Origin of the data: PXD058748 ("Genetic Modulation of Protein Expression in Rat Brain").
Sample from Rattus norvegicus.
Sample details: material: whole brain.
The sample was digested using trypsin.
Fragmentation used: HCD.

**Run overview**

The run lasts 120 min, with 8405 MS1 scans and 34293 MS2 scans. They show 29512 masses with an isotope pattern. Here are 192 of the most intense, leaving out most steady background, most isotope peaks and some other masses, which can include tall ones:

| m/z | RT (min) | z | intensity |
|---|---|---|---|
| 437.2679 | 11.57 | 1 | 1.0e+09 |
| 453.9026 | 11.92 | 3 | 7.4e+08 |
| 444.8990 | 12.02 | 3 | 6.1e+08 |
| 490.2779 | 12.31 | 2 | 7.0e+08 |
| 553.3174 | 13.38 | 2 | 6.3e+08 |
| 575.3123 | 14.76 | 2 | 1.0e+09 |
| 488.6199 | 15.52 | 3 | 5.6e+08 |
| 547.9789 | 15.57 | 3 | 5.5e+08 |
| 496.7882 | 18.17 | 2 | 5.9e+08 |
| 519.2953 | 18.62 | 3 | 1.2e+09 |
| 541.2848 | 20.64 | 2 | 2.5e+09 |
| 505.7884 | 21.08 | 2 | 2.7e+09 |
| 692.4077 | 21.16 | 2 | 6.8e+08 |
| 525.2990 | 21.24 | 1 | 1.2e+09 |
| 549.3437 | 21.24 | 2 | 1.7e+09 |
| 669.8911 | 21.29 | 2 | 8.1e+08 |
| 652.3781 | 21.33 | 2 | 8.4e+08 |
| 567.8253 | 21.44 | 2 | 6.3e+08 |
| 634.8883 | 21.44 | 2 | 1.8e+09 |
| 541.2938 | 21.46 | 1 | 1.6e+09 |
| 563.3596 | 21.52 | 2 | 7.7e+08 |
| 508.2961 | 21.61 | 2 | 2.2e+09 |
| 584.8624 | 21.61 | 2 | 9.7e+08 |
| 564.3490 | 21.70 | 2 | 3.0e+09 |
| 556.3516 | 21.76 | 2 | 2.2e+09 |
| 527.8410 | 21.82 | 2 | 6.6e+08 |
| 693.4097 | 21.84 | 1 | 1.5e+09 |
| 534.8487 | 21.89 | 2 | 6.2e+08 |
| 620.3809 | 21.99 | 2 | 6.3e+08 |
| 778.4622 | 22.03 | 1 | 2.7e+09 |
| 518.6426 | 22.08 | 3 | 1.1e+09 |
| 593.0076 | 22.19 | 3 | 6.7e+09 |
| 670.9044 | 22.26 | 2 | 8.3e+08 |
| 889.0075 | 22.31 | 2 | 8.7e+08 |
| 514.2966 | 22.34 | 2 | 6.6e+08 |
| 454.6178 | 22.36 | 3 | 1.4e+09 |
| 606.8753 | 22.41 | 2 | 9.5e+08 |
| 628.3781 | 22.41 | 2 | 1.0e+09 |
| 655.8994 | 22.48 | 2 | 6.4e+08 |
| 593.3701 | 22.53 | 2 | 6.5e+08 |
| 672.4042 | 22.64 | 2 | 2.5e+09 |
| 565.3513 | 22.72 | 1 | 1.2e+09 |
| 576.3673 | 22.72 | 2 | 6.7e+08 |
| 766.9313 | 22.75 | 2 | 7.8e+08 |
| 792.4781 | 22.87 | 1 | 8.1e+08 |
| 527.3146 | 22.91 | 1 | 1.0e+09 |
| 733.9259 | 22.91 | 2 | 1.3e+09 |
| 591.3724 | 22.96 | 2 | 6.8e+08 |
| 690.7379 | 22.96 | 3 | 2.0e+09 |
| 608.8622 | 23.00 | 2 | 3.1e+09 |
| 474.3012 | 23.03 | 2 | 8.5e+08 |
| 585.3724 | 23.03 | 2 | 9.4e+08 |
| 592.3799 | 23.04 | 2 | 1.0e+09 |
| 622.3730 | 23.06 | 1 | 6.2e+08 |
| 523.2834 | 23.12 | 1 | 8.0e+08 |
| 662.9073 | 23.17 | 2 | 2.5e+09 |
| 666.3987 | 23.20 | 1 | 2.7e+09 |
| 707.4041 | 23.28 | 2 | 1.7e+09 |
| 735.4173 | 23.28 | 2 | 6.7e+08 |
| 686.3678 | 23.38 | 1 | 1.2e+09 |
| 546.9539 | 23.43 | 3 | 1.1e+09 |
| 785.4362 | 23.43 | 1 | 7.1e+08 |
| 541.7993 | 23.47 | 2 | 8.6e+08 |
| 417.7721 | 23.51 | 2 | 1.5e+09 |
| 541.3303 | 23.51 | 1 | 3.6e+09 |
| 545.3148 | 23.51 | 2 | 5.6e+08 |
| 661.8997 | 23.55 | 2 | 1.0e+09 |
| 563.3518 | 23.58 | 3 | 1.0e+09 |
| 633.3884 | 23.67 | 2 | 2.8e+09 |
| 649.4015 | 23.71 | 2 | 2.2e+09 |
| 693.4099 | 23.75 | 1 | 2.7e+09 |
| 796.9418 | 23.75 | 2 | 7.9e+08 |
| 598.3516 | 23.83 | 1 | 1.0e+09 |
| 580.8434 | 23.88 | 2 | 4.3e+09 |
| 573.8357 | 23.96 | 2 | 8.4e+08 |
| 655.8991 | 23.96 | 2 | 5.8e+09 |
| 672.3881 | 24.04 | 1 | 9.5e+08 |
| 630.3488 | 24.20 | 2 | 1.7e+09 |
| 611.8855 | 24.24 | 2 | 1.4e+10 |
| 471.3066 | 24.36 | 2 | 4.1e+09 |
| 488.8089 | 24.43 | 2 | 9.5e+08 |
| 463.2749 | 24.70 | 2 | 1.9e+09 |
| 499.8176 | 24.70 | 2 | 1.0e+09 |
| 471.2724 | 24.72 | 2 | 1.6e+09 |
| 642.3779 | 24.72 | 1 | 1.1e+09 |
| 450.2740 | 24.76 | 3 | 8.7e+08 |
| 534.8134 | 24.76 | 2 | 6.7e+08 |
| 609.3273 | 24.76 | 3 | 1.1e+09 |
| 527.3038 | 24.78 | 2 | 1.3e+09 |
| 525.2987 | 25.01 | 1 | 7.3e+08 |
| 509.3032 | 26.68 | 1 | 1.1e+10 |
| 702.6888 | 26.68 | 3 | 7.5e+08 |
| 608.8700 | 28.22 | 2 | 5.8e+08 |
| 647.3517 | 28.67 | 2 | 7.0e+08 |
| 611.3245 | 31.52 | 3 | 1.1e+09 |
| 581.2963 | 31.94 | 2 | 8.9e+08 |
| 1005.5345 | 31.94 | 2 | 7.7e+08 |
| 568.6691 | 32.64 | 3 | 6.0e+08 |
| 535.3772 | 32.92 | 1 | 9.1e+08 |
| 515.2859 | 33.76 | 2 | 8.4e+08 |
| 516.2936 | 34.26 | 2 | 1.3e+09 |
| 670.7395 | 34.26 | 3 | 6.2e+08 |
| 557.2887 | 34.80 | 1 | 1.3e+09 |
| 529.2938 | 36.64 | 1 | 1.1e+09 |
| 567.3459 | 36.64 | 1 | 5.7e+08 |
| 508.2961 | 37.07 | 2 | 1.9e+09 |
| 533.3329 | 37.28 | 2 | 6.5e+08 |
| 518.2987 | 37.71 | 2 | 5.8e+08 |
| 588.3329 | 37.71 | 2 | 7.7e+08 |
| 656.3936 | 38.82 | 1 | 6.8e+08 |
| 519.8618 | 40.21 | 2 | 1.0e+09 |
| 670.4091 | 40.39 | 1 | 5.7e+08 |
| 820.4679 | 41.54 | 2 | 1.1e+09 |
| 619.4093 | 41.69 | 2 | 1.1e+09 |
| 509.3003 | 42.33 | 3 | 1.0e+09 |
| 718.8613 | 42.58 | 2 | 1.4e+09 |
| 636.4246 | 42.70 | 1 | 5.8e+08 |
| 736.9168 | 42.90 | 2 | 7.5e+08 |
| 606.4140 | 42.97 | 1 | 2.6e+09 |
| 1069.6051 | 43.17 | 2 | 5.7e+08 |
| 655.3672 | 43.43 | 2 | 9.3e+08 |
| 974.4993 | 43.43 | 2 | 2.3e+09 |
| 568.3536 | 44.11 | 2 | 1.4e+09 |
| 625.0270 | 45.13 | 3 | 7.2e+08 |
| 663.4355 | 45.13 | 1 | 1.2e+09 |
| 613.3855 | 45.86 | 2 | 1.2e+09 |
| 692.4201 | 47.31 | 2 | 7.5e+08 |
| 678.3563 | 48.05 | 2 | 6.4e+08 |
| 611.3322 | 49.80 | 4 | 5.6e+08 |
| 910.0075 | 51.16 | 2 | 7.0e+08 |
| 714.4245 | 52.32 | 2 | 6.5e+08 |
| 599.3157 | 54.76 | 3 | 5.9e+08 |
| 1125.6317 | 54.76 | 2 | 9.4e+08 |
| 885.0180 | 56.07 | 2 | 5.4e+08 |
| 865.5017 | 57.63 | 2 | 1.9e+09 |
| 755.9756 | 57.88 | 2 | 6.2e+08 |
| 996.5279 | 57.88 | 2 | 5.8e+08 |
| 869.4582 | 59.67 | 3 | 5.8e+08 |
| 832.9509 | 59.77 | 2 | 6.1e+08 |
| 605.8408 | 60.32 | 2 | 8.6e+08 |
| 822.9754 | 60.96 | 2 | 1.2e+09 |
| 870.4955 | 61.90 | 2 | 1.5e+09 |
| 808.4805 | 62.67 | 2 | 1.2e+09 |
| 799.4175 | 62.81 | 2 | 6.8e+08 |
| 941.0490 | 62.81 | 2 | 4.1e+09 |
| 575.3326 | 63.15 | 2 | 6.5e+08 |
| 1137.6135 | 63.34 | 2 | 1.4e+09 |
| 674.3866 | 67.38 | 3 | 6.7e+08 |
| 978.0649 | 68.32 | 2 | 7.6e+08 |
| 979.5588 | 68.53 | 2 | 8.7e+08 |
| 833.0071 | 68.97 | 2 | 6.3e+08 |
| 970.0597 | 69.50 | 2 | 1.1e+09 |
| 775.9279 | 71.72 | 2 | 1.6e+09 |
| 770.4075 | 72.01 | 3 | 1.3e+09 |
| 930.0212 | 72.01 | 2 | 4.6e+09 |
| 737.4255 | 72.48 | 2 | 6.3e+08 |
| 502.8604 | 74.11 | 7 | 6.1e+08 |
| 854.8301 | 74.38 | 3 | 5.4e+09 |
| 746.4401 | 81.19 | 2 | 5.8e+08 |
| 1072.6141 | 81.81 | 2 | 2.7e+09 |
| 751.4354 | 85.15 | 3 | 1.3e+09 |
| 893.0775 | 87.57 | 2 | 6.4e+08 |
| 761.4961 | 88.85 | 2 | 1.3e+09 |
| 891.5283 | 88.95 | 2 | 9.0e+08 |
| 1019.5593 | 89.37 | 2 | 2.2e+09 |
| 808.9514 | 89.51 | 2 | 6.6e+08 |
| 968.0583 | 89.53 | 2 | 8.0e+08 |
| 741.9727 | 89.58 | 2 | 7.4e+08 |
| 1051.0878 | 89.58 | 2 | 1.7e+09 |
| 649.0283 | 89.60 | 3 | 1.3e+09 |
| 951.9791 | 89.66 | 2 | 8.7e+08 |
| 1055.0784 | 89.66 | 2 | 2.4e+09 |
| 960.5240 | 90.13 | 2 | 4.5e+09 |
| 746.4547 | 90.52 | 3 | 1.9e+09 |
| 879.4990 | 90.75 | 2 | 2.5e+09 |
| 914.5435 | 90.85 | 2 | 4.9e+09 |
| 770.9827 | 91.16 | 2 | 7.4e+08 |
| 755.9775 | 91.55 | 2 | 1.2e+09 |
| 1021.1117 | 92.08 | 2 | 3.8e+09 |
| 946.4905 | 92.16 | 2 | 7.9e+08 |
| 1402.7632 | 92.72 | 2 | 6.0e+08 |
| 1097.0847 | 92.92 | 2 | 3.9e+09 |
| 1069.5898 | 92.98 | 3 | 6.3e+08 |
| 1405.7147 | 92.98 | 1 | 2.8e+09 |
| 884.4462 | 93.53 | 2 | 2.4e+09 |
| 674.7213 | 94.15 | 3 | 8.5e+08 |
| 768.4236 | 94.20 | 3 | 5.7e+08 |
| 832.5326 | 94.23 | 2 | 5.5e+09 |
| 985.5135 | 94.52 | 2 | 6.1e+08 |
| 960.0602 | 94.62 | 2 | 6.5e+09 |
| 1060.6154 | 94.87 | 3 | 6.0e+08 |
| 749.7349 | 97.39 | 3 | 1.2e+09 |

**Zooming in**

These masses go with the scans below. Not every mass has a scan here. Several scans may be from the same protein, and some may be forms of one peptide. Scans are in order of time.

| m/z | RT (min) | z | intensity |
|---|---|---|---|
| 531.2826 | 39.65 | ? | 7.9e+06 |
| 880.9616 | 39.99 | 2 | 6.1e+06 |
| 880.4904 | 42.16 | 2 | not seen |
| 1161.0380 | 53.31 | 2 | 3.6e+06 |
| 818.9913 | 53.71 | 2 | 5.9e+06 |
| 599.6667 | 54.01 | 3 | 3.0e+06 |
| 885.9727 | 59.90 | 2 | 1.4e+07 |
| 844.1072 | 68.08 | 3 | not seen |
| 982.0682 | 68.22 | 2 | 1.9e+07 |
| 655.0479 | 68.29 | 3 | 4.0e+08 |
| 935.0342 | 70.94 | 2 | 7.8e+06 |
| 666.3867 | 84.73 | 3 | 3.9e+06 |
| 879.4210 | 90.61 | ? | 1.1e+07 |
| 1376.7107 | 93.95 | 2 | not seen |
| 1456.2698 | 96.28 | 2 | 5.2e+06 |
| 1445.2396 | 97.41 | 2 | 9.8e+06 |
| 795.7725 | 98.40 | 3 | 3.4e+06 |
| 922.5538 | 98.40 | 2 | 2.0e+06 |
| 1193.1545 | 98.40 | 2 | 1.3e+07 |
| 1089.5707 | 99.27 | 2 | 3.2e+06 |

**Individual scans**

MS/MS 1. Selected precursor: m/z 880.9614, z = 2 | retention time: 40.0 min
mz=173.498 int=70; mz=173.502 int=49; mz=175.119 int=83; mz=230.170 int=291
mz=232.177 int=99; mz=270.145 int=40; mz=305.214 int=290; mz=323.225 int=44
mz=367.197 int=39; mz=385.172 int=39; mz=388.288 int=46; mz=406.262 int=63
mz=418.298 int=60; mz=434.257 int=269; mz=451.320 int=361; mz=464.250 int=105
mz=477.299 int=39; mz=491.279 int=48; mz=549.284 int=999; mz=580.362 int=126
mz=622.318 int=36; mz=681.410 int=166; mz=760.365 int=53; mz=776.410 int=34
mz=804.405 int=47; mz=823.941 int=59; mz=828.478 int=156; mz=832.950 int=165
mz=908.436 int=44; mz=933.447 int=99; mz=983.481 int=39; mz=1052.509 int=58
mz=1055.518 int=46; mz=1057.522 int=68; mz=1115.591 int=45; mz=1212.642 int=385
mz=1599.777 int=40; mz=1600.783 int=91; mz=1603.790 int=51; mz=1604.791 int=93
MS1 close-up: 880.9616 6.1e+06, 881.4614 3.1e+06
Plausible peptides:
  [+304.2071]-EDPGTEFTEK[+304.2071] - 99%
Source protein: Cytochrome P450 (Cyp2s1, D4A820)
Assignments:
mz=173.498 int=70 = none; mz=173.502 int=49 = none; mz=175.119 int=83 = none; mz=230.170 int=291 = none
mz=232.177 int=99 = none; mz=270.145 int=40 = none; mz=305.214 int=290 = tag ion; mz=323.225 int=44 = none
mz=367.197 int=39 = none; mz=385.172 int=39 = PGTE internal; mz=388.288 int=46 = none; mz=406.262 int=63 = a1
mz=418.298 int=60 = none; mz=434.257 int=269 = b1; mz=451.320 int=361 = y1; mz=464.250 int=105 = none
mz=477.299 int=39 = none; mz=491.279 int=48 = none; mz=549.284 int=999 = b2; mz=580.362 int=126 = y2
mz=622.318 int=36 = none; mz=681.410 int=166 = y3; mz=760.365 int=53 = none; mz=776.410 int=34 = a5
mz=804.405 int=47 = b5; mz=823.941 int=59 = none; mz=828.478 int=156 = y4; mz=832.950 int=165 = none
mz=908.436 int=44 = none; mz=933.447 int=99 = b6; mz=983.481 int=39 = none; mz=1052.509 int=58 = none
mz=1055.518 int=46 = none; mz=1057.522 int=68 = none; mz=1115.591 int=45 = y7; mz=1212.642 int=385 = y8
mz=1599.777 int=40 = none; mz=1600.783 int=91 = none; mz=1603.790 int=51 = none; mz=1604.791 int=93 = none

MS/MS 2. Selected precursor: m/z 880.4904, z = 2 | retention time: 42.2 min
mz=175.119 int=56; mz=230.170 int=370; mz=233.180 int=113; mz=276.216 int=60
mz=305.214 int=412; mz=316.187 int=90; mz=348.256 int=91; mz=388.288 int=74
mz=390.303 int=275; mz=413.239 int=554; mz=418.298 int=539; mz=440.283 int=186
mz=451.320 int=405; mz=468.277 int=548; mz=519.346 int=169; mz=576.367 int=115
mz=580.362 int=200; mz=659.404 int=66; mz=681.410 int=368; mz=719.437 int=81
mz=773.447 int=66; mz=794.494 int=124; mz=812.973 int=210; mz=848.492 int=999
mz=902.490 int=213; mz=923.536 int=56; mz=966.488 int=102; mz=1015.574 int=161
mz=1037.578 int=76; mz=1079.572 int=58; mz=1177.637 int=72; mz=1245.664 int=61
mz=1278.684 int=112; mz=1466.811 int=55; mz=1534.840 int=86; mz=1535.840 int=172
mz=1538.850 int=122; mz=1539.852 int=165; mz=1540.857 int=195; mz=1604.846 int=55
Plausible peptides:
  [+304.2071]-LTGM[+15.9949]NEITEK[+304.2071] - 99%
Source protein: AP-3 complex subunit beta (Ap3b2, A0ABK0LE23)
Assignments:
mz=175.119 int=56 = none; mz=230.170 int=370 = none; mz=233.180 int=113 = none; mz=276.216 int=60 = none
mz=305.214 int=412 = tag ion; mz=316.187 int=90 = none; mz=348.256 int=91 = none; mz=388.288 int=74 = none
mz=390.303 int=275 = a1; mz=413.239 int=554 = none; mz=418.298 int=539 = b1; mz=440.283 int=186 = none
mz=451.320 int=405 = y1; mz=468.277 int=548 = none; mz=519.346 int=169 = b2; mz=576.367 int=115 = b3
mz=580.362 int=200 = y2; mz=659.404 int=66 = b4-CH4SO; mz=681.410 int=368 = y3; mz=719.437 int=81 = none
mz=773.447 int=66 = b5-CH4SO; mz=794.494 int=124 = y4; mz=812.973 int=210 = none; mz=848.492 int=999 = parent-CH4SO^2
mz=902.490 int=213 = b6-CH4SO; mz=923.536 int=56 = y5; mz=966.488 int=102 = b6; mz=1015.574 int=161 = b7-CH4SO
mz=1037.578 int=76 = y6; mz=1079.572 int=58 = b7; mz=1177.637 int=72 = y8-CH4SO; mz=1245.664 int=61 = b9-CH4SO
mz=1278.684 int=112 = y9-CH4SO; mz=1466.811 int=55 = none; mz=1534.840 int=86 = none; mz=1535.840 int=172 = none
mz=1538.850 int=122 = none; mz=1539.852 int=165 = none; mz=1540.857 int=195 = none; mz=1604.846 int=55 = none

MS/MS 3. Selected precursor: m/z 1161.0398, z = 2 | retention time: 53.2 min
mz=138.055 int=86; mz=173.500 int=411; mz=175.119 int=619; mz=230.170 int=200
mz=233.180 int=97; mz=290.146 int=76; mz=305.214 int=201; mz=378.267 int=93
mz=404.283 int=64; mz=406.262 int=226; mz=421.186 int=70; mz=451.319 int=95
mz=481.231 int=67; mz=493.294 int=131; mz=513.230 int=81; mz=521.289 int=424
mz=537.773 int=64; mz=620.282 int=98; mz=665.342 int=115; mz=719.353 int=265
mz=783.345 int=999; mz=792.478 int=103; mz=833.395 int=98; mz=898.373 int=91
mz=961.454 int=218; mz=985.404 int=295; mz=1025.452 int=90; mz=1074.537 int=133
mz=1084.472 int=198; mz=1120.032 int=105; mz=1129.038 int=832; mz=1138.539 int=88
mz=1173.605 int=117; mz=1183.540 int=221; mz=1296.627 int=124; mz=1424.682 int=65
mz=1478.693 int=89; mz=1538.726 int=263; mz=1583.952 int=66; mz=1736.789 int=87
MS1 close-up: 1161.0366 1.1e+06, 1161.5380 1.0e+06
Plausible peptides:
  [+304.2071]-TDM[+15.9949]DNQIVVSDYAQMDR - 99%
Source protein: T-complex protein 1 subunit delta (Cct4, Q7TPB1)
Assignments:
mz=138.055 int=86 = none; mz=173.500 int=411 = none; mz=175.119 int=619 = y1; mz=230.170 int=200 = none
mz=233.180 int=97 = none; mz=290.146 int=76 = y2; mz=305.214 int=201 = tag ion; mz=378.267 int=93 = a1
mz=404.283 int=64 = none; mz=406.262 int=226 = b1; mz=421.186 int=70 = y3; mz=451.319 int=95 = none
mz=481.231 int=67 = none; mz=493.294 int=131 = a2; mz=513.230 int=81 = none; mz=521.289 int=424 = b2
mz=537.773 int=64 = none; mz=620.282 int=98 = y5; mz=665.342 int=115 = none; mz=719.353 int=265 = b4-CH4SO
mz=783.345 int=999 = b4; mz=792.478 int=103 = none; mz=833.395 int=98 = b5-CH4SO; mz=898.373 int=91 = y7
mz=961.454 int=218 = b6-CH4SO; mz=985.404 int=295 = y8; mz=1025.452 int=90 = b6; mz=1074.537 int=133 = b7-CH4SO
mz=1084.472 int=198 = y9; mz=1120.032 int=105 = none; mz=1129.038 int=832 = parent-CH4SO^2; mz=1138.539 int=88 = b7
mz=1173.605 int=117 = b8-CH4SO; mz=1183.540 int=221 = y10; mz=1296.627 int=124 = y11; mz=1424.682 int=65 = y12
mz=1478.693 int=89 = none; mz=1538.726 int=263 = b11; mz=1583.952 int=66 = none; mz=1736.789 int=87 = y15-CH4SO

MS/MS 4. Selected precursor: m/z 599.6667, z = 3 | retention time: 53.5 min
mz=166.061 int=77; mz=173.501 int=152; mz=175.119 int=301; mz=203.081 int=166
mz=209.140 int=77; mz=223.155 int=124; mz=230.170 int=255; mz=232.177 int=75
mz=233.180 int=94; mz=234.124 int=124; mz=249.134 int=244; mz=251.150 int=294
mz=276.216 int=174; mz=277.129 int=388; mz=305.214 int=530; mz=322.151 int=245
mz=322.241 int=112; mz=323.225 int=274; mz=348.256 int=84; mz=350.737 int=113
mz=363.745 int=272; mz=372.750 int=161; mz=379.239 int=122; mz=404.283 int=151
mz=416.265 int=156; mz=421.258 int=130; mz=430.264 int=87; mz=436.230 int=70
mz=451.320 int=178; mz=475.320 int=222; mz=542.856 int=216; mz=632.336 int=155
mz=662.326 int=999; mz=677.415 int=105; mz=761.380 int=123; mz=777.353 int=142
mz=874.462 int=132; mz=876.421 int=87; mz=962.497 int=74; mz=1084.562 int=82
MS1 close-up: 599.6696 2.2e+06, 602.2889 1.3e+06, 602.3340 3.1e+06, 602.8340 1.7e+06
Plausible peptides:
  [+304.2071]-VATM[+15.9949]LSLESELQR - 90%
Source protein: Kinesin family member 5A (Kif5a, A0A0G2K0Q2)
Assignments:
mz=166.061 int=77 = none; mz=173.501 int=152 = none; mz=175.119 int=301 = y1; mz=203.081 int=166 = none
mz=209.140 int=77 = none; mz=223.155 int=124 = none; mz=230.170 int=255 = none; mz=232.177 int=75 = none
mz=233.180 int=94 = none; mz=234.124 int=124 = none; mz=249.134 int=244 = none; mz=251.150 int=294 = none
mz=276.216 int=174 = none; mz=277.129 int=388 = none; mz=305.214 int=530 = tag ion; mz=322.151 int=245 = none
mz=322.241 int=112 = none; mz=323.225 int=274 = none; mz=348.256 int=84 = none; mz=350.737 int=113 = none
mz=363.745 int=272 = none; mz=372.750 int=161 = none; mz=379.239 int=122 = none; mz=404.283 int=151 = b1
mz=416.265 int=156 = y3; mz=421.258 int=130 = none; mz=430.264 int=87 = none; mz=436.230 int=70 = none
mz=451.320 int=178 = none; mz=475.320 int=222 = b2; mz=542.856 int=216 = none; mz=632.336 int=155 = y5
mz=662.326 int=999 = none; mz=677.415 int=105 = none; mz=761.380 int=123 = y6; mz=777.353 int=142 = none
mz=874.462 int=132 = y7; mz=876.421 int=87 = none; mz=962.497 int=74 = none; mz=1084.562 int=82 = none

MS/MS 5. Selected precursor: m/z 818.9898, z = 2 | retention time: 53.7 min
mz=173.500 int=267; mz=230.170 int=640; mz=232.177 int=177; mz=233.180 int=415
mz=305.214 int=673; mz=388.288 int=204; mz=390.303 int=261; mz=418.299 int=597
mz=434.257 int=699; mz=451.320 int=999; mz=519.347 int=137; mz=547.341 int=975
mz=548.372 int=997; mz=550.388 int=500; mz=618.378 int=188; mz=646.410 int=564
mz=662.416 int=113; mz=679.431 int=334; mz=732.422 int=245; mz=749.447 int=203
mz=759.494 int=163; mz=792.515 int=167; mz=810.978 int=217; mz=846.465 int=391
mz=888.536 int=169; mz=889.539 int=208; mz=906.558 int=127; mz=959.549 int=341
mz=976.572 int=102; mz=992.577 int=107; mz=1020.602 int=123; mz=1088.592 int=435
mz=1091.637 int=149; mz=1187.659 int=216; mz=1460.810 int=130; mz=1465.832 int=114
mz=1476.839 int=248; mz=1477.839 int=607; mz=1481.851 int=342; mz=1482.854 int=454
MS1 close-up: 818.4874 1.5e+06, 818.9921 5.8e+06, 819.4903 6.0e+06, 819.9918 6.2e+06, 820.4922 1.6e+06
Plausible peptides:
  [+304.2071]-ELVLESNPK[+304.2071] - 99%
Source protein: DNA repair endonuclease XPF (Ercc4, D3ZT95)
Assignments:
mz=173.500 int=267 = none; mz=230.170 int=640 = none; mz=232.177 int=177 = none; mz=233.180 int=415 = none
mz=305.214 int=673 = tag ion; mz=388.288 int=204 = none; mz=390.303 int=261 = none; mz=418.299 int=597 = none
mz=434.257 int=699 = b1; mz=451.320 int=999 = y1; mz=519.347 int=137 = a2; mz=547.341 int=975 = b2
mz=548.372 int=997 = y2; mz=550.388 int=500 = none; mz=618.378 int=188 = none; mz=646.410 int=564 = b3
mz=662.416 int=113 = y3; mz=679.431 int=334 = none; mz=732.422 int=245 = y4-NH3; mz=749.447 int=203 = y4
mz=759.494 int=163 = b4; mz=792.515 int=167 = none; mz=810.978 int=217 = none; mz=846.465 int=391 = none
mz=888.536 int=169 = b5; mz=889.539 int=208 = none; mz=906.558 int=127 = none; mz=959.549 int=341 = none
mz=976.572 int=102 = none; mz=992.577 int=107 = none; mz=1020.602 int=123 = none; mz=1088.592 int=435 = none
mz=1091.637 int=149 = none; mz=1187.659 int=216 = none; mz=1460.810 int=130 = none; mz=1465.832 int=114 = none
mz=1476.839 int=248 = none; mz=1477.839 int=607 = none; mz=1481.851 int=342 = none; mz=1482.854 int=454 = none
Probably co-isolated: [+304.2071]-LEANNLEVK[+304.2071], charge 2, m/z 819.49; its peaks: 550.39 = y2; 618.38 = b3; 679.43 = y3; 792.52 = y4; 846.47 = b5; 906.56 = y5; 959.55 = b6; 1020.60 = y6; 1088.59 = b7; 1091.64 = y7; 1187.66 = b8

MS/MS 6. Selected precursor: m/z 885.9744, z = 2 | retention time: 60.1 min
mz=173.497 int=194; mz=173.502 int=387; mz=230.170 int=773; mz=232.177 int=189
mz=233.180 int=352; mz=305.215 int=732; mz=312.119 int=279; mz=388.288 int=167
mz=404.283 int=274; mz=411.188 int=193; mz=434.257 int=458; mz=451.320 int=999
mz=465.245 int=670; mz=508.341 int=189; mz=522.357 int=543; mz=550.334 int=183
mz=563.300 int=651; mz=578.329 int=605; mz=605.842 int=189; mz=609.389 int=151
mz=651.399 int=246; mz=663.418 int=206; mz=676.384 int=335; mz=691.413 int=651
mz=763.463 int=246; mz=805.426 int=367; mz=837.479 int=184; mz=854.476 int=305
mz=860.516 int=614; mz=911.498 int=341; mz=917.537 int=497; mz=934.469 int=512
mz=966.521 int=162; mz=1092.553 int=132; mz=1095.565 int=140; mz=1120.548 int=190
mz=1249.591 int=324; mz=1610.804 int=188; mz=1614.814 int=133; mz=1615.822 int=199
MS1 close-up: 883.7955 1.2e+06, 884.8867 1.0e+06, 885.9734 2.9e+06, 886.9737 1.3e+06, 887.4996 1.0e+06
Plausible peptides:
  [+304.2071]-EEIEEWEAK[+304.2071] - 99%
Source protein: Sorting nexin-2 (Snx2, F7ENB2)
Assignments:
mz=173.497 int=194 = none; mz=173.502 int=387 = none; mz=230.170 int=773 = none; mz=232.177 int=189 = none
mz=233.180 int=352 = none; mz=305.215 int=732 = tag ion; mz=312.119 int=279 = none; mz=388.288 int=167 = none
mz=404.283 int=274 = none; mz=411.188 int=193 = none; mz=434.257 int=458 = b1; mz=451.320 int=999 = y1
mz=465.245 int=670 = none; mz=508.341 int=189 = none; mz=522.357 int=543 = y2; mz=550.334 int=183 = none
mz=563.300 int=651 = b2; mz=578.329 int=605 = none; mz=605.842 int=189 = none; mz=609.389 int=151 = none
mz=651.399 int=246 = y3; mz=663.418 int=206 = none; mz=676.384 int=335 = b3; mz=691.413 int=651 = none
mz=763.463 int=246 = none; mz=805.426 int=367 = b4; mz=837.479 int=184 = y4; mz=854.476 int=305 = none
mz=860.516 int=614 = none; mz=911.498 int=341 = none; mz=917.537 int=497 = none; mz=934.469 int=512 = b5
mz=966.521 int=162 = y5; mz=1092.553 int=132 = a6; mz=1095.565 int=140 = y6; mz=1120.548 int=190 = b6
mz=1249.591 int=324 = b7; mz=1610.804 int=188 = none; mz=1614.814 int=133 = none; mz=1615.822 int=199 = none

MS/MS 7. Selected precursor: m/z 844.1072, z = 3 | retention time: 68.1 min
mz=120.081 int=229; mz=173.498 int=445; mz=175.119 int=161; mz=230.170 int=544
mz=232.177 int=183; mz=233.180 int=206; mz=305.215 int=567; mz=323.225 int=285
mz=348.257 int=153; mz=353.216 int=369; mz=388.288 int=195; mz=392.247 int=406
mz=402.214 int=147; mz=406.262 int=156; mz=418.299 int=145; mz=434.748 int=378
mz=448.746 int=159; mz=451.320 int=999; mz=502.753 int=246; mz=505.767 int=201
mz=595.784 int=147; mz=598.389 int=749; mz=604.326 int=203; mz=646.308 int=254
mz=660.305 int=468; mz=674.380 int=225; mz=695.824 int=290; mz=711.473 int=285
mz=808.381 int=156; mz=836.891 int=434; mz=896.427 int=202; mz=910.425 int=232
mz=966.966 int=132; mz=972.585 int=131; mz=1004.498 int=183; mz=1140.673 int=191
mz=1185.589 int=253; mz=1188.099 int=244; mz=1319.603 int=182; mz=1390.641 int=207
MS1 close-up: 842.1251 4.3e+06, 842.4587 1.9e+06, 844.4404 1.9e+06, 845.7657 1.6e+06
Plausible peptides:
  [+304.2071]-SPDREDGEEAPAGGFLFK[+304.2071] - 99%
Source protein: Synemin (Synm, G3V9G5)
Assignments:
mz=120.081 int=229 = F immonium; mz=173.498 int=445 = none; mz=175.119 int=161 = none; mz=230.170 int=544 = none
mz=232.177 int=183 = none; mz=233.180 int=206 = none; mz=305.215 int=567 = tag ion; mz=323.225 int=285 = none
mz=348.257 int=153 = none; mz=353.216 int=369 = none; mz=388.288 int=195 = none; mz=392.247 int=406 = b1
mz=402.214 int=147 = none; mz=406.262 int=156 = none; mz=418.299 int=145 = none; mz=434.748 int=378 = none
mz=448.746 int=159 = none; mz=451.320 int=999 = y1; mz=502.753 int=246 = b6^2; mz=505.767 int=201 = none
mz=595.784 int=147 = b8^2; mz=598.389 int=749 = y2; mz=604.326 int=203 = b3; mz=646.308 int=254 = none
mz=660.305 int=468 = b9^2; mz=674.380 int=225 = none; mz=695.824 int=290 = b10^2; mz=711.473 int=285 = y3
mz=808.381 int=156 = b13^2; mz=836.891 int=434 = b14^2; mz=896.427 int=202 = none; mz=910.425 int=232 = b15^2
mz=966.966 int=132 = b16^2; mz=972.585 int=131 = y6; mz=1004.498 int=183 = b6; mz=1140.673 int=191 = y8
mz=1185.589 int=253 = none; mz=1188.099 int=244 = none; mz=1319.603 int=182 = b9; mz=1390.641 int=207 = b10

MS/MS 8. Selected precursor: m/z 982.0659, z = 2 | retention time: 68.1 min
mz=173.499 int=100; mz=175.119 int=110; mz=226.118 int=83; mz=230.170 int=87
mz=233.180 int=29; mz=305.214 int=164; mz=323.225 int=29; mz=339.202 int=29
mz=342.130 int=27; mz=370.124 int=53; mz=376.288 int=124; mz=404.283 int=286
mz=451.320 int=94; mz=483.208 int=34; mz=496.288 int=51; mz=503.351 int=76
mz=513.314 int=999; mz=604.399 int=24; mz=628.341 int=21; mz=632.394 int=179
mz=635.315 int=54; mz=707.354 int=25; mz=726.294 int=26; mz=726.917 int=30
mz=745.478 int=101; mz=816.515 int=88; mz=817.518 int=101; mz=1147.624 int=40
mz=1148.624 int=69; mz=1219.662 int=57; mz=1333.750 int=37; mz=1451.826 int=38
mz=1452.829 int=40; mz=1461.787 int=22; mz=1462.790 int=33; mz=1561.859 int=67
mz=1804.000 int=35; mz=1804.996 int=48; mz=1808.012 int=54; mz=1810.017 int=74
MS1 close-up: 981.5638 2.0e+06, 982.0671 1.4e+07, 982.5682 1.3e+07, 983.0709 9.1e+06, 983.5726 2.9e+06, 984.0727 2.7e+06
Plausible peptides:
  [+304.2071]-VVEIAPATHLDPQLR - 99%
Source protein: Pyruvate carboxylase, mitochondrial (Pc, P52873)
Assignments:
mz=173.499 int=100 = none; mz=175.119 int=110 = y1; mz=226.118 int=83 = PQ internal; mz=230.170 int=87 = none
mz=233.180 int=29 = none; mz=305.214 int=164 = tag ion; mz=323.225 int=29 = none; mz=339.202 int=29 = PQL internal
mz=342.130 int=27 = none; mz=370.124 int=53 = none; mz=376.288 int=124 = a1; mz=404.283 int=286 = b1
mz=451.320 int=94 = none; mz=483.208 int=34 = none; mz=496.288 int=51 = y4-NH3; mz=503.351 int=76 = b2
mz=513.314 int=999 = y4; mz=604.399 int=24 = a3; mz=628.341 int=21 = y5; mz=632.394 int=179 = b3
mz=635.315 int=54 = PATHLD internal; mz=707.354 int=25 = none; mz=726.294 int=26 = none; mz=726.917 int=30 = none
mz=745.478 int=101 = b4; mz=816.515 int=88 = b5; mz=817.518 int=101 = none; mz=1147.624 int=40 = y10
mz=1148.624 int=69 = none; mz=1219.662 int=57 = none; mz=1333.750 int=37 = none; mz=1451.826 int=38 = none
mz=1452.829 int=40 = none; mz=1461.787 int=22 = none; mz=1462.790 int=33 = none; mz=1561.859 int=67 = none
mz=1804.000 int=35 = none; mz=1804.996 int=48 = none; mz=1808.012 int=54 = none; mz=1810.017 int=74 = none

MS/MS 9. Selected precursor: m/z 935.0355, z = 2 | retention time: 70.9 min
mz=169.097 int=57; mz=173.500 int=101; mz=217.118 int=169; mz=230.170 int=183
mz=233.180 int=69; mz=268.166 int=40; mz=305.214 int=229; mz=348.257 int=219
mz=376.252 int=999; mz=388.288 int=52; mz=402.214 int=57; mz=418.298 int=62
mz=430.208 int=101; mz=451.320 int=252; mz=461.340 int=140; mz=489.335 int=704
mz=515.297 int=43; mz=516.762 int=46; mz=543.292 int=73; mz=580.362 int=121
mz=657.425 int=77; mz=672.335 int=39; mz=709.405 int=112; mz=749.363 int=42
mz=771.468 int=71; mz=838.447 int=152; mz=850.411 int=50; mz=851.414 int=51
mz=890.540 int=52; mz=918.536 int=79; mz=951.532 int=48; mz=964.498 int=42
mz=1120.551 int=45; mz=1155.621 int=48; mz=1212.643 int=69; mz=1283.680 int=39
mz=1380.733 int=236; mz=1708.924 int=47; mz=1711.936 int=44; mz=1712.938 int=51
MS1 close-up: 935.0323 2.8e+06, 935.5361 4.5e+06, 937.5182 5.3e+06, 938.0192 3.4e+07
Plausible peptides:
  [+304.2071]-ALPAGGFIEEEK[+304.2071] - 99%
Source protein: RNA binding motif protein 27 (Rbm27, A0ABK0L4J7)
Assignments:
mz=169.097 int=57 = PA internal; mz=173.500 int=101 = none; mz=217.118 int=169 = none; mz=230.170 int=183 = none
mz=233.180 int=69 = none; mz=268.166 int=40 = none; mz=305.214 int=229 = tag ion; mz=348.257 int=219 = a1
mz=376.252 int=999 = b1; mz=388.288 int=52 = none; mz=402.214 int=57 = none; mz=418.298 int=62 = none
mz=430.208 int=101 = PAGGF internal; mz=451.320 int=252 = y1; mz=461.340 int=140 = a2; mz=489.335 int=704 = b2
mz=515.297 int=43 = none; mz=516.762 int=46 = none; mz=543.292 int=73 = PAGGFI internal; mz=580.362 int=121 = y2
mz=657.425 int=77 = b4; mz=672.335 int=39 = none; mz=709.405 int=112 = y3; mz=749.363 int=42 = none
mz=771.468 int=71 = b6; mz=838.447 int=152 = y4; mz=850.411 int=50 = none; mz=851.414 int=51 = none
mz=890.540 int=52 = a7; mz=918.536 int=79 = b7; mz=951.532 int=48 = y5; mz=964.498 int=42 = none
mz=1120.551 int=45 = none; mz=1155.621 int=48 = y7; mz=1212.643 int=69 = y8; mz=1283.680 int=39 = y9
mz=1380.733 int=236 = y10; mz=1708.924 int=47 = none; mz=1711.936 int=44 = none; mz=1712.938 int=51 = none

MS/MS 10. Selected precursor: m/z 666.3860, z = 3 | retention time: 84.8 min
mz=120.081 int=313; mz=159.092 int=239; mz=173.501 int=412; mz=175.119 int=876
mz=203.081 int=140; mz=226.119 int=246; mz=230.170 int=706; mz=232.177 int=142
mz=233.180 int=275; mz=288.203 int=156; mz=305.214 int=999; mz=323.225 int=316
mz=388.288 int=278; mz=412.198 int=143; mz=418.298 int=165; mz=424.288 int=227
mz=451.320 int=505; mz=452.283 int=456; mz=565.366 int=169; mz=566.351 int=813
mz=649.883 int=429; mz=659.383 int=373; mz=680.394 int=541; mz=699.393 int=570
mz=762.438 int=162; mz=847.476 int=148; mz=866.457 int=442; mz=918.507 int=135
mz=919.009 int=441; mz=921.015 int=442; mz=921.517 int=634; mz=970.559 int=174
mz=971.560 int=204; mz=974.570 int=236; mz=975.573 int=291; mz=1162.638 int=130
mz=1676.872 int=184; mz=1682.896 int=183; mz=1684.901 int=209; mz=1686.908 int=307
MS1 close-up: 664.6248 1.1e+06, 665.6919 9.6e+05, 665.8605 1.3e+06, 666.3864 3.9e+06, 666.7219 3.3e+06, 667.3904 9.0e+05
Plausible peptides:
  [+304.2071]-FLDADK[+304.2071]PQWLR - 99%
Source protein: Protein MON2 homolog (Mon2, D3ZCG3)
Assignments:
mz=120.081 int=313 = F immonium; mz=159.092 int=239 = W immonium; mz=173.501 int=412 = none; mz=175.119 int=876 = y1
mz=203.081 int=140 = none; mz=226.119 int=246 = PQ internal; mz=230.170 int=706 = none; mz=232.177 int=142 = none
mz=233.180 int=275 = none; mz=288.203 int=156 = y2; mz=305.214 int=999 = tag ion; mz=323.225 int=316 = none
mz=388.288 int=278 = none; mz=412.198 int=143 = PQW internal; mz=418.298 int=165 = none; mz=424.288 int=227 = a1
mz=451.320 int=505 = none; mz=452.283 int=456 = b1; mz=565.366 int=169 = b2; mz=566.351 int=813 = y6^2
mz=649.883 int=429 = b6^2; mz=659.383 int=373 = y8^2; mz=680.394 int=541 = b3; mz=699.393 int=570 = y5
mz=762.438 int=162 = b8^2; mz=847.476 int=148 = none; mz=866.457 int=442 = b5; mz=918.507 int=135 = none
mz=919.009 int=441 = none; mz=921.015 int=442 = none; mz=921.517 int=634 = none; mz=970.559 int=174 = none
mz=971.560 int=204 = none; mz=974.570 int=236 = none; mz=975.573 int=291 = none; mz=1162.638 int=130 = none
mz=1676.872 int=184 = none; mz=1682.896 int=183 = none; mz=1684.901 int=209 = none; mz=1686.908 int=307 = none

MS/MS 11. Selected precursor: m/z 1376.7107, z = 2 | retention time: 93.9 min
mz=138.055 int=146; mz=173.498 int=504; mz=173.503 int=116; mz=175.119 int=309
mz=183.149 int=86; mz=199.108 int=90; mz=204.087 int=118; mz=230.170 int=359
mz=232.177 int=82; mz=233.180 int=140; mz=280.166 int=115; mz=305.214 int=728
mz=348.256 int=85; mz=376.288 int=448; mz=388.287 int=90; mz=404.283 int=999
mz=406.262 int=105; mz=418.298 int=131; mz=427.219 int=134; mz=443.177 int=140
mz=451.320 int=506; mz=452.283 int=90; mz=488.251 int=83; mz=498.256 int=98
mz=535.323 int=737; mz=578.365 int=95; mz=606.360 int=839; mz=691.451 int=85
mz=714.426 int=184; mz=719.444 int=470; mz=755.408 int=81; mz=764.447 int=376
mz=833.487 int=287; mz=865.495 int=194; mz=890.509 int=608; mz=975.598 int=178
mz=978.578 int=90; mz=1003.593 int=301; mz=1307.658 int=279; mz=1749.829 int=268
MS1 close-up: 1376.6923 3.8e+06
Plausible peptides:
  [+304.2071]-VMAINGIPTEDSTFEEANQLLR - 90%
Source protein: Glutamate receptor-interacting protein 1 (Grip1, P97879)
Assignments:
mz=138.055 int=146 = none; mz=173.498 int=504 = none; mz=173.503 int=116 = none; mz=175.119 int=309 = y1
mz=183.149 int=86 = none; mz=199.108 int=90 = PT internal; mz=204.087 int=118 = none; mz=230.170 int=359 = none
mz=232.177 int=82 = none; mz=233.180 int=140 = none; mz=280.166 int=115 = none; mz=305.214 int=728 = tag ion
mz=348.256 int=85 = none; mz=376.288 int=448 = a1; mz=388.287 int=90 = none; mz=404.283 int=999 = b1
mz=406.262 int=105 = none; mz=418.298 int=131 = none; mz=427.219 int=134 = none; mz=443.177 int=140 = PTED internal
mz=451.320 int=506 = none; mz=452.283 int=90 = none; mz=488.251 int=83 = none; mz=498.256 int=98 = none
mz=535.323 int=737 = b2; mz=578.365 int=95 = a3; mz=606.360 int=839 = b3; mz=691.451 int=85 = a4
mz=714.426 int=184 = y6; mz=719.444 int=470 = b4; mz=755.408 int=81 = none; mz=764.447 int=376 = none
mz=833.487 int=287 = b5; mz=865.495 int=194 = none; mz=890.509 int=608 = b6; mz=975.598 int=178 = a7
mz=978.578 int=90 = none; mz=1003.593 int=301 = b7; mz=1307.658 int=279 = y11; mz=1749.829 int=268 = y15

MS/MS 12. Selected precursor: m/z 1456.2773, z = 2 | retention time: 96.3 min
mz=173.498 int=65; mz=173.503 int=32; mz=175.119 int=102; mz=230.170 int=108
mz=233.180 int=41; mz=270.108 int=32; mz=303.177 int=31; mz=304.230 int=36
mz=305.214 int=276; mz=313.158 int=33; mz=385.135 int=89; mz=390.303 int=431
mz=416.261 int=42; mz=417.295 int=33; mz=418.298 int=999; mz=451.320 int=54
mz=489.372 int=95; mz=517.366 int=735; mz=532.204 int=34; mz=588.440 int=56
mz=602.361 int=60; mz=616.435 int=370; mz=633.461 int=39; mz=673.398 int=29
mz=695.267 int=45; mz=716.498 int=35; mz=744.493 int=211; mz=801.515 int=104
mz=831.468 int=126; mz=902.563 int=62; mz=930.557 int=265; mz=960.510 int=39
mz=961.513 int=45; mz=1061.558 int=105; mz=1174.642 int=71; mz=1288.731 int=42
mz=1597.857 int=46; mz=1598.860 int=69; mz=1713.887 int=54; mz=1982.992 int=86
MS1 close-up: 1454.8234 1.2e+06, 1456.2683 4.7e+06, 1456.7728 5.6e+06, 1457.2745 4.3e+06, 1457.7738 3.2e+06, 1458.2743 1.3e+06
Plausible peptides:
  [+304.2071]-IVVQGEPGDDFYIITEGTASVLQR - 99%
Source protein: cAMP-dependent protein kinase type I-beta regulatory subunit (Prkar1b, P81377)
Assignments:
mz=173.498 int=65 = none; mz=173.503 int=32 = none; mz=175.119 int=102 = y1; mz=230.170 int=108 = none
mz=233.180 int=41 = none; mz=270.108 int=32 = PGD internal; mz=303.177 int=31 = y2; mz=304.230 int=36 = none
mz=305.214 int=276 = tag ion; mz=313.158 int=33 = none; mz=385.135 int=89 = PGDD internal; mz=390.303 int=431 = a1
mz=416.261 int=42 = y3; mz=417.295 int=33 = none; mz=418.298 int=999 = b1; mz=451.320 int=54 = none
mz=489.372 int=95 = a2; mz=517.366 int=735 = b2; mz=532.204 int=34 = PGDDF internal; mz=588.440 int=56 = a3
mz=602.361 int=60 = y5; mz=616.435 int=370 = b3; mz=633.461 int=39 = none; mz=673.398 int=29 = y6
mz=695.267 int=45 = PGDDFY internal; mz=716.498 int=35 = a4; mz=744.493 int=211 = b4; mz=801.515 int=104 = b5
mz=831.468 int=126 = y8; mz=902.563 int=62 = a6; mz=930.557 int=265 = b6; mz=960.510 int=39 = y9
mz=961.513 int=45 = y9 isotope; mz=1061.558 int=105 = y10; mz=1174.642 int=71 = y11; mz=1288.731 int=42 = none
mz=1597.857 int=46 = y14; mz=1598.860 int=69 = y14 isotope; mz=1713.887 int=54 = none; mz=1982.992 int=86 = none

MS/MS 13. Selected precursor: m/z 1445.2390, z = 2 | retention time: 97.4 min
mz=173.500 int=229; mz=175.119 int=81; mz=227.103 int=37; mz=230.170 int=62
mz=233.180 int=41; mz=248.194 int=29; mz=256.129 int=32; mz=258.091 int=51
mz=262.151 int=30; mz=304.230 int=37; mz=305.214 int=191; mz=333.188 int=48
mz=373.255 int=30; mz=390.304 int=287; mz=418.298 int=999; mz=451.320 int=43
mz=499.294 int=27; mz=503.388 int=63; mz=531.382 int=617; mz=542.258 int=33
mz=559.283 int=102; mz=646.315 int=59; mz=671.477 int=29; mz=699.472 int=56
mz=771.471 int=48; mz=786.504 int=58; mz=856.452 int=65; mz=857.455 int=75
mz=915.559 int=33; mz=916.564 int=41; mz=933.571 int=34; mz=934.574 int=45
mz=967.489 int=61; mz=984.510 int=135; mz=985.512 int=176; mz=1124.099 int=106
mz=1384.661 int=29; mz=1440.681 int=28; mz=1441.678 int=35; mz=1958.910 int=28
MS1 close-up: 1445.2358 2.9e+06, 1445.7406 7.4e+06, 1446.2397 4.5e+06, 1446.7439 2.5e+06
Plausible peptides:
  [+304.2071]-LLPASFPC[+57.0215]IFGPGEDQPLSPEASR - 99%
Source protein: 5-oxoprolinase (Oplah, P97608)
Assignments:
mz=173.500 int=229 = none; mz=175.119 int=81 = y1; mz=227.103 int=37 = PE internal; mz=230.170 int=62 = none
mz=233.180 int=41 = none; mz=248.194 int=29 = none; mz=256.129 int=32 = PAS internal; mz=258.091 int=51 = PC[+57.0215] internal
mz=262.151 int=30 = y2; mz=304.230 int=37 = none; mz=305.214 int=191 = tag ion; mz=333.188 int=48 = y3
mz=373.255 int=30 = none; mz=390.304 int=287 = a1; mz=418.298 int=999 = b1; mz=451.320 int=43 = none
mz=499.294 int=27 = none; mz=503.388 int=63 = a2; mz=531.382 int=617 = b2; mz=542.258 int=33 = y5-NH3
mz=559.283 int=102 = y5; mz=646.315 int=59 = y6; mz=671.477 int=29 = a4; mz=699.472 int=56 = b4
mz=771.471 int=48 = none; mz=786.504 int=58 = b5; mz=856.452 int=65 = y8; mz=857.455 int=75 = none
mz=915.559 int=33 = b6-H2O; mz=916.564 int=41 = none; mz=933.571 int=34 = b6; mz=934.574 int=45 = none
mz=967.489 int=61 = y9-NH3; mz=984.510 int=135 = y9; mz=985.512 int=176 = none; mz=1124.099 int=106 = none
mz=1384.661 int=29 = none; mz=1440.681 int=28 = none; mz=1441.678 int=35 = none; mz=1958.910 int=28 = none

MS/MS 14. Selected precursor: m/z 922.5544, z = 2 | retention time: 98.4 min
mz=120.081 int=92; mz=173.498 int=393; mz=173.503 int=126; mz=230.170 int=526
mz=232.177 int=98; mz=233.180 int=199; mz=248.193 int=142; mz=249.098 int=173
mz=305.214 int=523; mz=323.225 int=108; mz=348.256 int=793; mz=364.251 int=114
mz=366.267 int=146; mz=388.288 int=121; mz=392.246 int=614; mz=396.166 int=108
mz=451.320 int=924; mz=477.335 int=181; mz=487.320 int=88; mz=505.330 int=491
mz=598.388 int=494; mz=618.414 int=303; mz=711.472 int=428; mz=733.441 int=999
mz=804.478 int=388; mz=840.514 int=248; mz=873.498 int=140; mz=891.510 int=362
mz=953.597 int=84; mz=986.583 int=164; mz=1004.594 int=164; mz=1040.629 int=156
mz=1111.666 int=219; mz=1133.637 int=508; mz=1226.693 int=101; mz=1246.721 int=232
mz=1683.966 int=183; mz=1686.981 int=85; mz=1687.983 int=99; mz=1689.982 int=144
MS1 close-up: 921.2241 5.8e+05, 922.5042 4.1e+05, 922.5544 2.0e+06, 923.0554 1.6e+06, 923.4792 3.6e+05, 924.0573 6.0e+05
Plausible peptides:
  [+304.2071]-SILDASLELFK[+304.2071] - 99%
Source protein: Transient receptor potential cation channel subfamily V member 2 (Trpv2, Q9WUD2)
Assignments:
mz=120.081 int=92 = F immonium; mz=173.498 int=393 = none; mz=173.503 int=126 = none; mz=230.170 int=526 = none
mz=232.177 int=98 = none; mz=233.180 int=199 = none; mz=248.193 int=142 = none; mz=249.098 int=173 = none
mz=305.214 int=523 = tag ion; mz=323.225 int=108 = none; mz=348.256 int=793 = none; mz=364.251 int=114 = a1
mz=366.267 int=146 = none; mz=388.288 int=121 = none; mz=392.246 int=614 = b1; mz=396.166 int=108 = none
mz=451.320 int=924 = y1; mz=477.335 int=181 = a2; mz=487.320 int=88 = b2-H2O; mz=505.330 int=491 = b2
mz=598.388 int=494 = y2; mz=618.414 int=303 = b3; mz=711.472 int=428 = y3; mz=733.441 int=999 = b4
mz=804.478 int=388 = b5; mz=840.514 int=248 = y4; mz=873.498 int=140 = b6-H2O; mz=891.510 int=362 = b6
mz=953.597 int=84 = y5; mz=986.583 int=164 = b7-H2O; mz=1004.594 int=164 = b7; mz=1040.629 int=156 = y6
mz=1111.666 int=219 = y7; mz=1133.637 int=508 = b8; mz=1226.693 int=101 = y8; mz=1246.721 int=232 = b9
mz=1683.966 int=183 = none; mz=1686.981 int=85 = none; mz=1687.983 int=99 = none; mz=1689.982 int=144 = none

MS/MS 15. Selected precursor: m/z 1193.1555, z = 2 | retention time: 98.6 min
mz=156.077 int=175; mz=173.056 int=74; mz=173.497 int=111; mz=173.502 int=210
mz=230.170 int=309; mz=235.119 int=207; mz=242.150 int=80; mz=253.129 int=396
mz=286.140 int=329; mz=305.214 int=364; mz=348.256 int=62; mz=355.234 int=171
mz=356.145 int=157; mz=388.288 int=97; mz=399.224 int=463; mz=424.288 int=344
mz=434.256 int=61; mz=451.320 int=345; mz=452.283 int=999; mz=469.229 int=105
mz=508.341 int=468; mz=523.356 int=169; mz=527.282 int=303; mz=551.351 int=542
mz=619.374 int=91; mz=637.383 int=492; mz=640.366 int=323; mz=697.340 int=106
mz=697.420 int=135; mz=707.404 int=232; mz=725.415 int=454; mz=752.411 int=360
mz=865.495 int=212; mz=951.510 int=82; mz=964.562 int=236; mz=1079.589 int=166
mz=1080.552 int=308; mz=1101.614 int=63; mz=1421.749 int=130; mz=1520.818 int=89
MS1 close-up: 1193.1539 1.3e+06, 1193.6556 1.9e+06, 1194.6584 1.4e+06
Plausible peptides:
  [+304.2071]-FVSSPEEILDVIDEGK[+304.2071] - 99%
Source protein: Kinesin family member 5A (Kif5a, A0A0G2K0Q2)
Assignments:
mz=156.077 int=175 = none; mz=173.056 int=74 = none; mz=173.497 int=111 = none; mz=173.502 int=210 = none
mz=230.170 int=309 = none; mz=235.119 int=207 = none; mz=242.150 int=80 = none; mz=253.129 int=396 = none
mz=286.140 int=329 = none; mz=305.214 int=364 = tag ion; mz=348.256 int=62 = none; mz=355.234 int=171 = none
mz=356.145 int=157 = PEE internal; mz=388.288 int=97 = none; mz=399.224 int=463 = none; mz=424.288 int=344 = a1
mz=434.256 int=61 = none; mz=451.320 int=345 = y1; mz=452.283 int=999 = b1; mz=469.229 int=105 = PEEI internal
mz=508.341 int=468 = y2; mz=523.356 int=169 = a2; mz=527.282 int=303 = none; mz=551.351 int=542 = b2
mz=619.374 int=91 = y3-H2O; mz=637.383 int=492 = y3; mz=640.366 int=323 = none; mz=697.340 int=106 = PEEILD internal
mz=697.420 int=135 = a4; mz=707.404 int=232 = b4-H2O; mz=725.415 int=454 = b4; mz=752.411 int=360 = y4
mz=865.495 int=212 = y5; mz=951.510 int=82 = b6; mz=964.562 int=236 = y6; mz=1079.589 int=166 = y7
mz=1080.552 int=308 = b7; mz=1101.614 int=63 = none; mz=1421.749 int=130 = b10; mz=1520.818 int=89 = b11

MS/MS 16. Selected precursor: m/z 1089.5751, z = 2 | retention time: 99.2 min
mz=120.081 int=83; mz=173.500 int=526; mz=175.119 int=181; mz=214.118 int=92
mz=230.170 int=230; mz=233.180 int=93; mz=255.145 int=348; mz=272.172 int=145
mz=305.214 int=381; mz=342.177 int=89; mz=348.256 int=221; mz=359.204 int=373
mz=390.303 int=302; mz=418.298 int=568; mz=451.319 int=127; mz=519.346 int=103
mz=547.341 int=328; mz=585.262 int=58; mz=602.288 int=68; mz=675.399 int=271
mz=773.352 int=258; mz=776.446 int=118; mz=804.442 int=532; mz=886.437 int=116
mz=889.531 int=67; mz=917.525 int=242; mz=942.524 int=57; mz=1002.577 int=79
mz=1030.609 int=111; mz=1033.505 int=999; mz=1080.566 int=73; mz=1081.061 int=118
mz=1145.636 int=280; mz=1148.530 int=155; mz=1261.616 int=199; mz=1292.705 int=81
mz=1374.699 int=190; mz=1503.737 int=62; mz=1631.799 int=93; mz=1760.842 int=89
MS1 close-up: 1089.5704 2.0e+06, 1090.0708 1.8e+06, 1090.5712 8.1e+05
Plausible peptides:
  [+304.2071]-LEQEILDFIGNNESPR - 99%
Source protein: R3H domain containing 1 (R3hdm1, F1LNT3)
Assignments:
mz=120.081 int=83 = F immonium; mz=173.500 int=526 = none; mz=175.119 int=181 = y1; mz=214.118 int=92 = none
mz=230.170 int=230 = none; mz=233.180 int=93 = none; mz=255.145 int=348 = y2-NH3; mz=272.172 int=145 = y2
mz=305.214 int=381 = tag ion; mz=342.177 int=89 = y3-NH3; mz=348.256 int=221 = none; mz=359.204 int=373 = y3
mz=390.303 int=302 = a1; mz=418.298 int=568 = b1; mz=451.319 int=127 = none; mz=519.346 int=103 = a2
mz=547.341 int=328 = b2; mz=585.262 int=58 = y5-NH3; mz=602.288 int=68 = y5; mz=675.399 int=271 = b3
mz=773.352 int=258 = y7; mz=776.446 int=118 = a4; mz=804.442 int=532 = b4; mz=886.437 int=116 = y8
mz=889.531 int=67 = a5; mz=917.525 int=242 = b5; mz=942.524 int=57 = none; mz=1002.577 int=79 = none
mz=1030.609 int=111 = b6; mz=1033.505 int=999 = y9; mz=1080.566 int=73 = parent-H2O^2; mz=1081.061 int=118 = parent-NH3^2
mz=1145.636 int=280 = b7; mz=1148.530 int=155 = y10; mz=1261.616 int=199 = y11; mz=1292.705 int=81 = b8
mz=1374.699 int=190 = y12; mz=1503.737 int=62 = y13; mz=1631.799 int=93 = y14; mz=1760.842 int=89 = y15

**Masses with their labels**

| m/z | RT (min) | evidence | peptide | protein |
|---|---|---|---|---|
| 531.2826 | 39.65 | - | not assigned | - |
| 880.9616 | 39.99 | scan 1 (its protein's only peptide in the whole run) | [+304.2071]-EDPGTEFTEK[+304.2071] | Cyp2s1 (rests on one peptide) |
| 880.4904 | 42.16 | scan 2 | [+304.2071]-LTGM[+15.9949]NEITEK[+304.2071] | Ap3b2 |
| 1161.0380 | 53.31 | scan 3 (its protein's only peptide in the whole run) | [+304.2071]-TDM[+15.9949]DNQIVVSDYAQMDR | Cct4 (rests on one peptide) |
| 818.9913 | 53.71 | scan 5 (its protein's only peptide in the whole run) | [+304.2071]-ELVLESNPK[+304.2071] | Ercc4 (rests on one peptide) |
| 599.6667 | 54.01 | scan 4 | [+304.2071]-VATM[+15.9949]LSLESELQR | Kif5a |
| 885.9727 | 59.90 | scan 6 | [+304.2071]-EEIEEWEAK[+304.2071] | Snx2 |
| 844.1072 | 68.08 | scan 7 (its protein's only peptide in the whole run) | [+304.2071]-SPDREDGEEAPAGGFLFK[+304.2071] | Synm (rests on one peptide) |
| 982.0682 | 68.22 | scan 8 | [+304.2071]-VVEIAPATHLDPQLR | Pc |
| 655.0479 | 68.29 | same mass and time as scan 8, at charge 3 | [+304.2071]-VVEIAPATHLDPQLR | Pc |
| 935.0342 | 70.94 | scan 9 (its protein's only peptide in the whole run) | [+304.2071]-ALPAGGFIEEEK[+304.2071] | Rbm27 (rests on one peptide) |
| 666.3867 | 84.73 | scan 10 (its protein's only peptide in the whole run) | [+304.2071]-FLDADK[+304.2071]PQWLR | Mon2 (rests on one peptide) |
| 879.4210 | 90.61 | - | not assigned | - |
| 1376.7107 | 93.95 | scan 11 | [+304.2071]-VMAINGIPTEDSTFEEANQLLR | Grip1 |
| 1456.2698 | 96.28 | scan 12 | [+304.2071]-IVVQGEPGDDFYIITEGTASVLQR | Prkar1b |
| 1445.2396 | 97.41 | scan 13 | [+304.2071]-LLPASFPC[+57.0215]IFGPGEDQPLSPEASR | Oplah |
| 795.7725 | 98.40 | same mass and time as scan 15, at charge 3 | [+304.2071]-FVSSPEEILDVIDEGK[+304.2071] | Kif5a |
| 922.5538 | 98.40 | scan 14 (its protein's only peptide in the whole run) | [+304.2071]-SILDASLELFK[+304.2071] | Trpv2 (rests on one peptide) |
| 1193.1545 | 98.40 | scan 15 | [+304.2071]-FVSSPEEILDVIDEGK[+304.2071] | Kif5a |
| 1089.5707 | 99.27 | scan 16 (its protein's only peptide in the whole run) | [+304.2071]-LEQEILDFIGNNESPR | R3hdm1 (rests on one peptide) |

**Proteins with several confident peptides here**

- Scans 4 and 15: 2 peptides of Kinesin family member 5A (Kif5a, A0A0G2K0Q2). These scans cover residues 173-188 and 523-535 of its 1027 residues.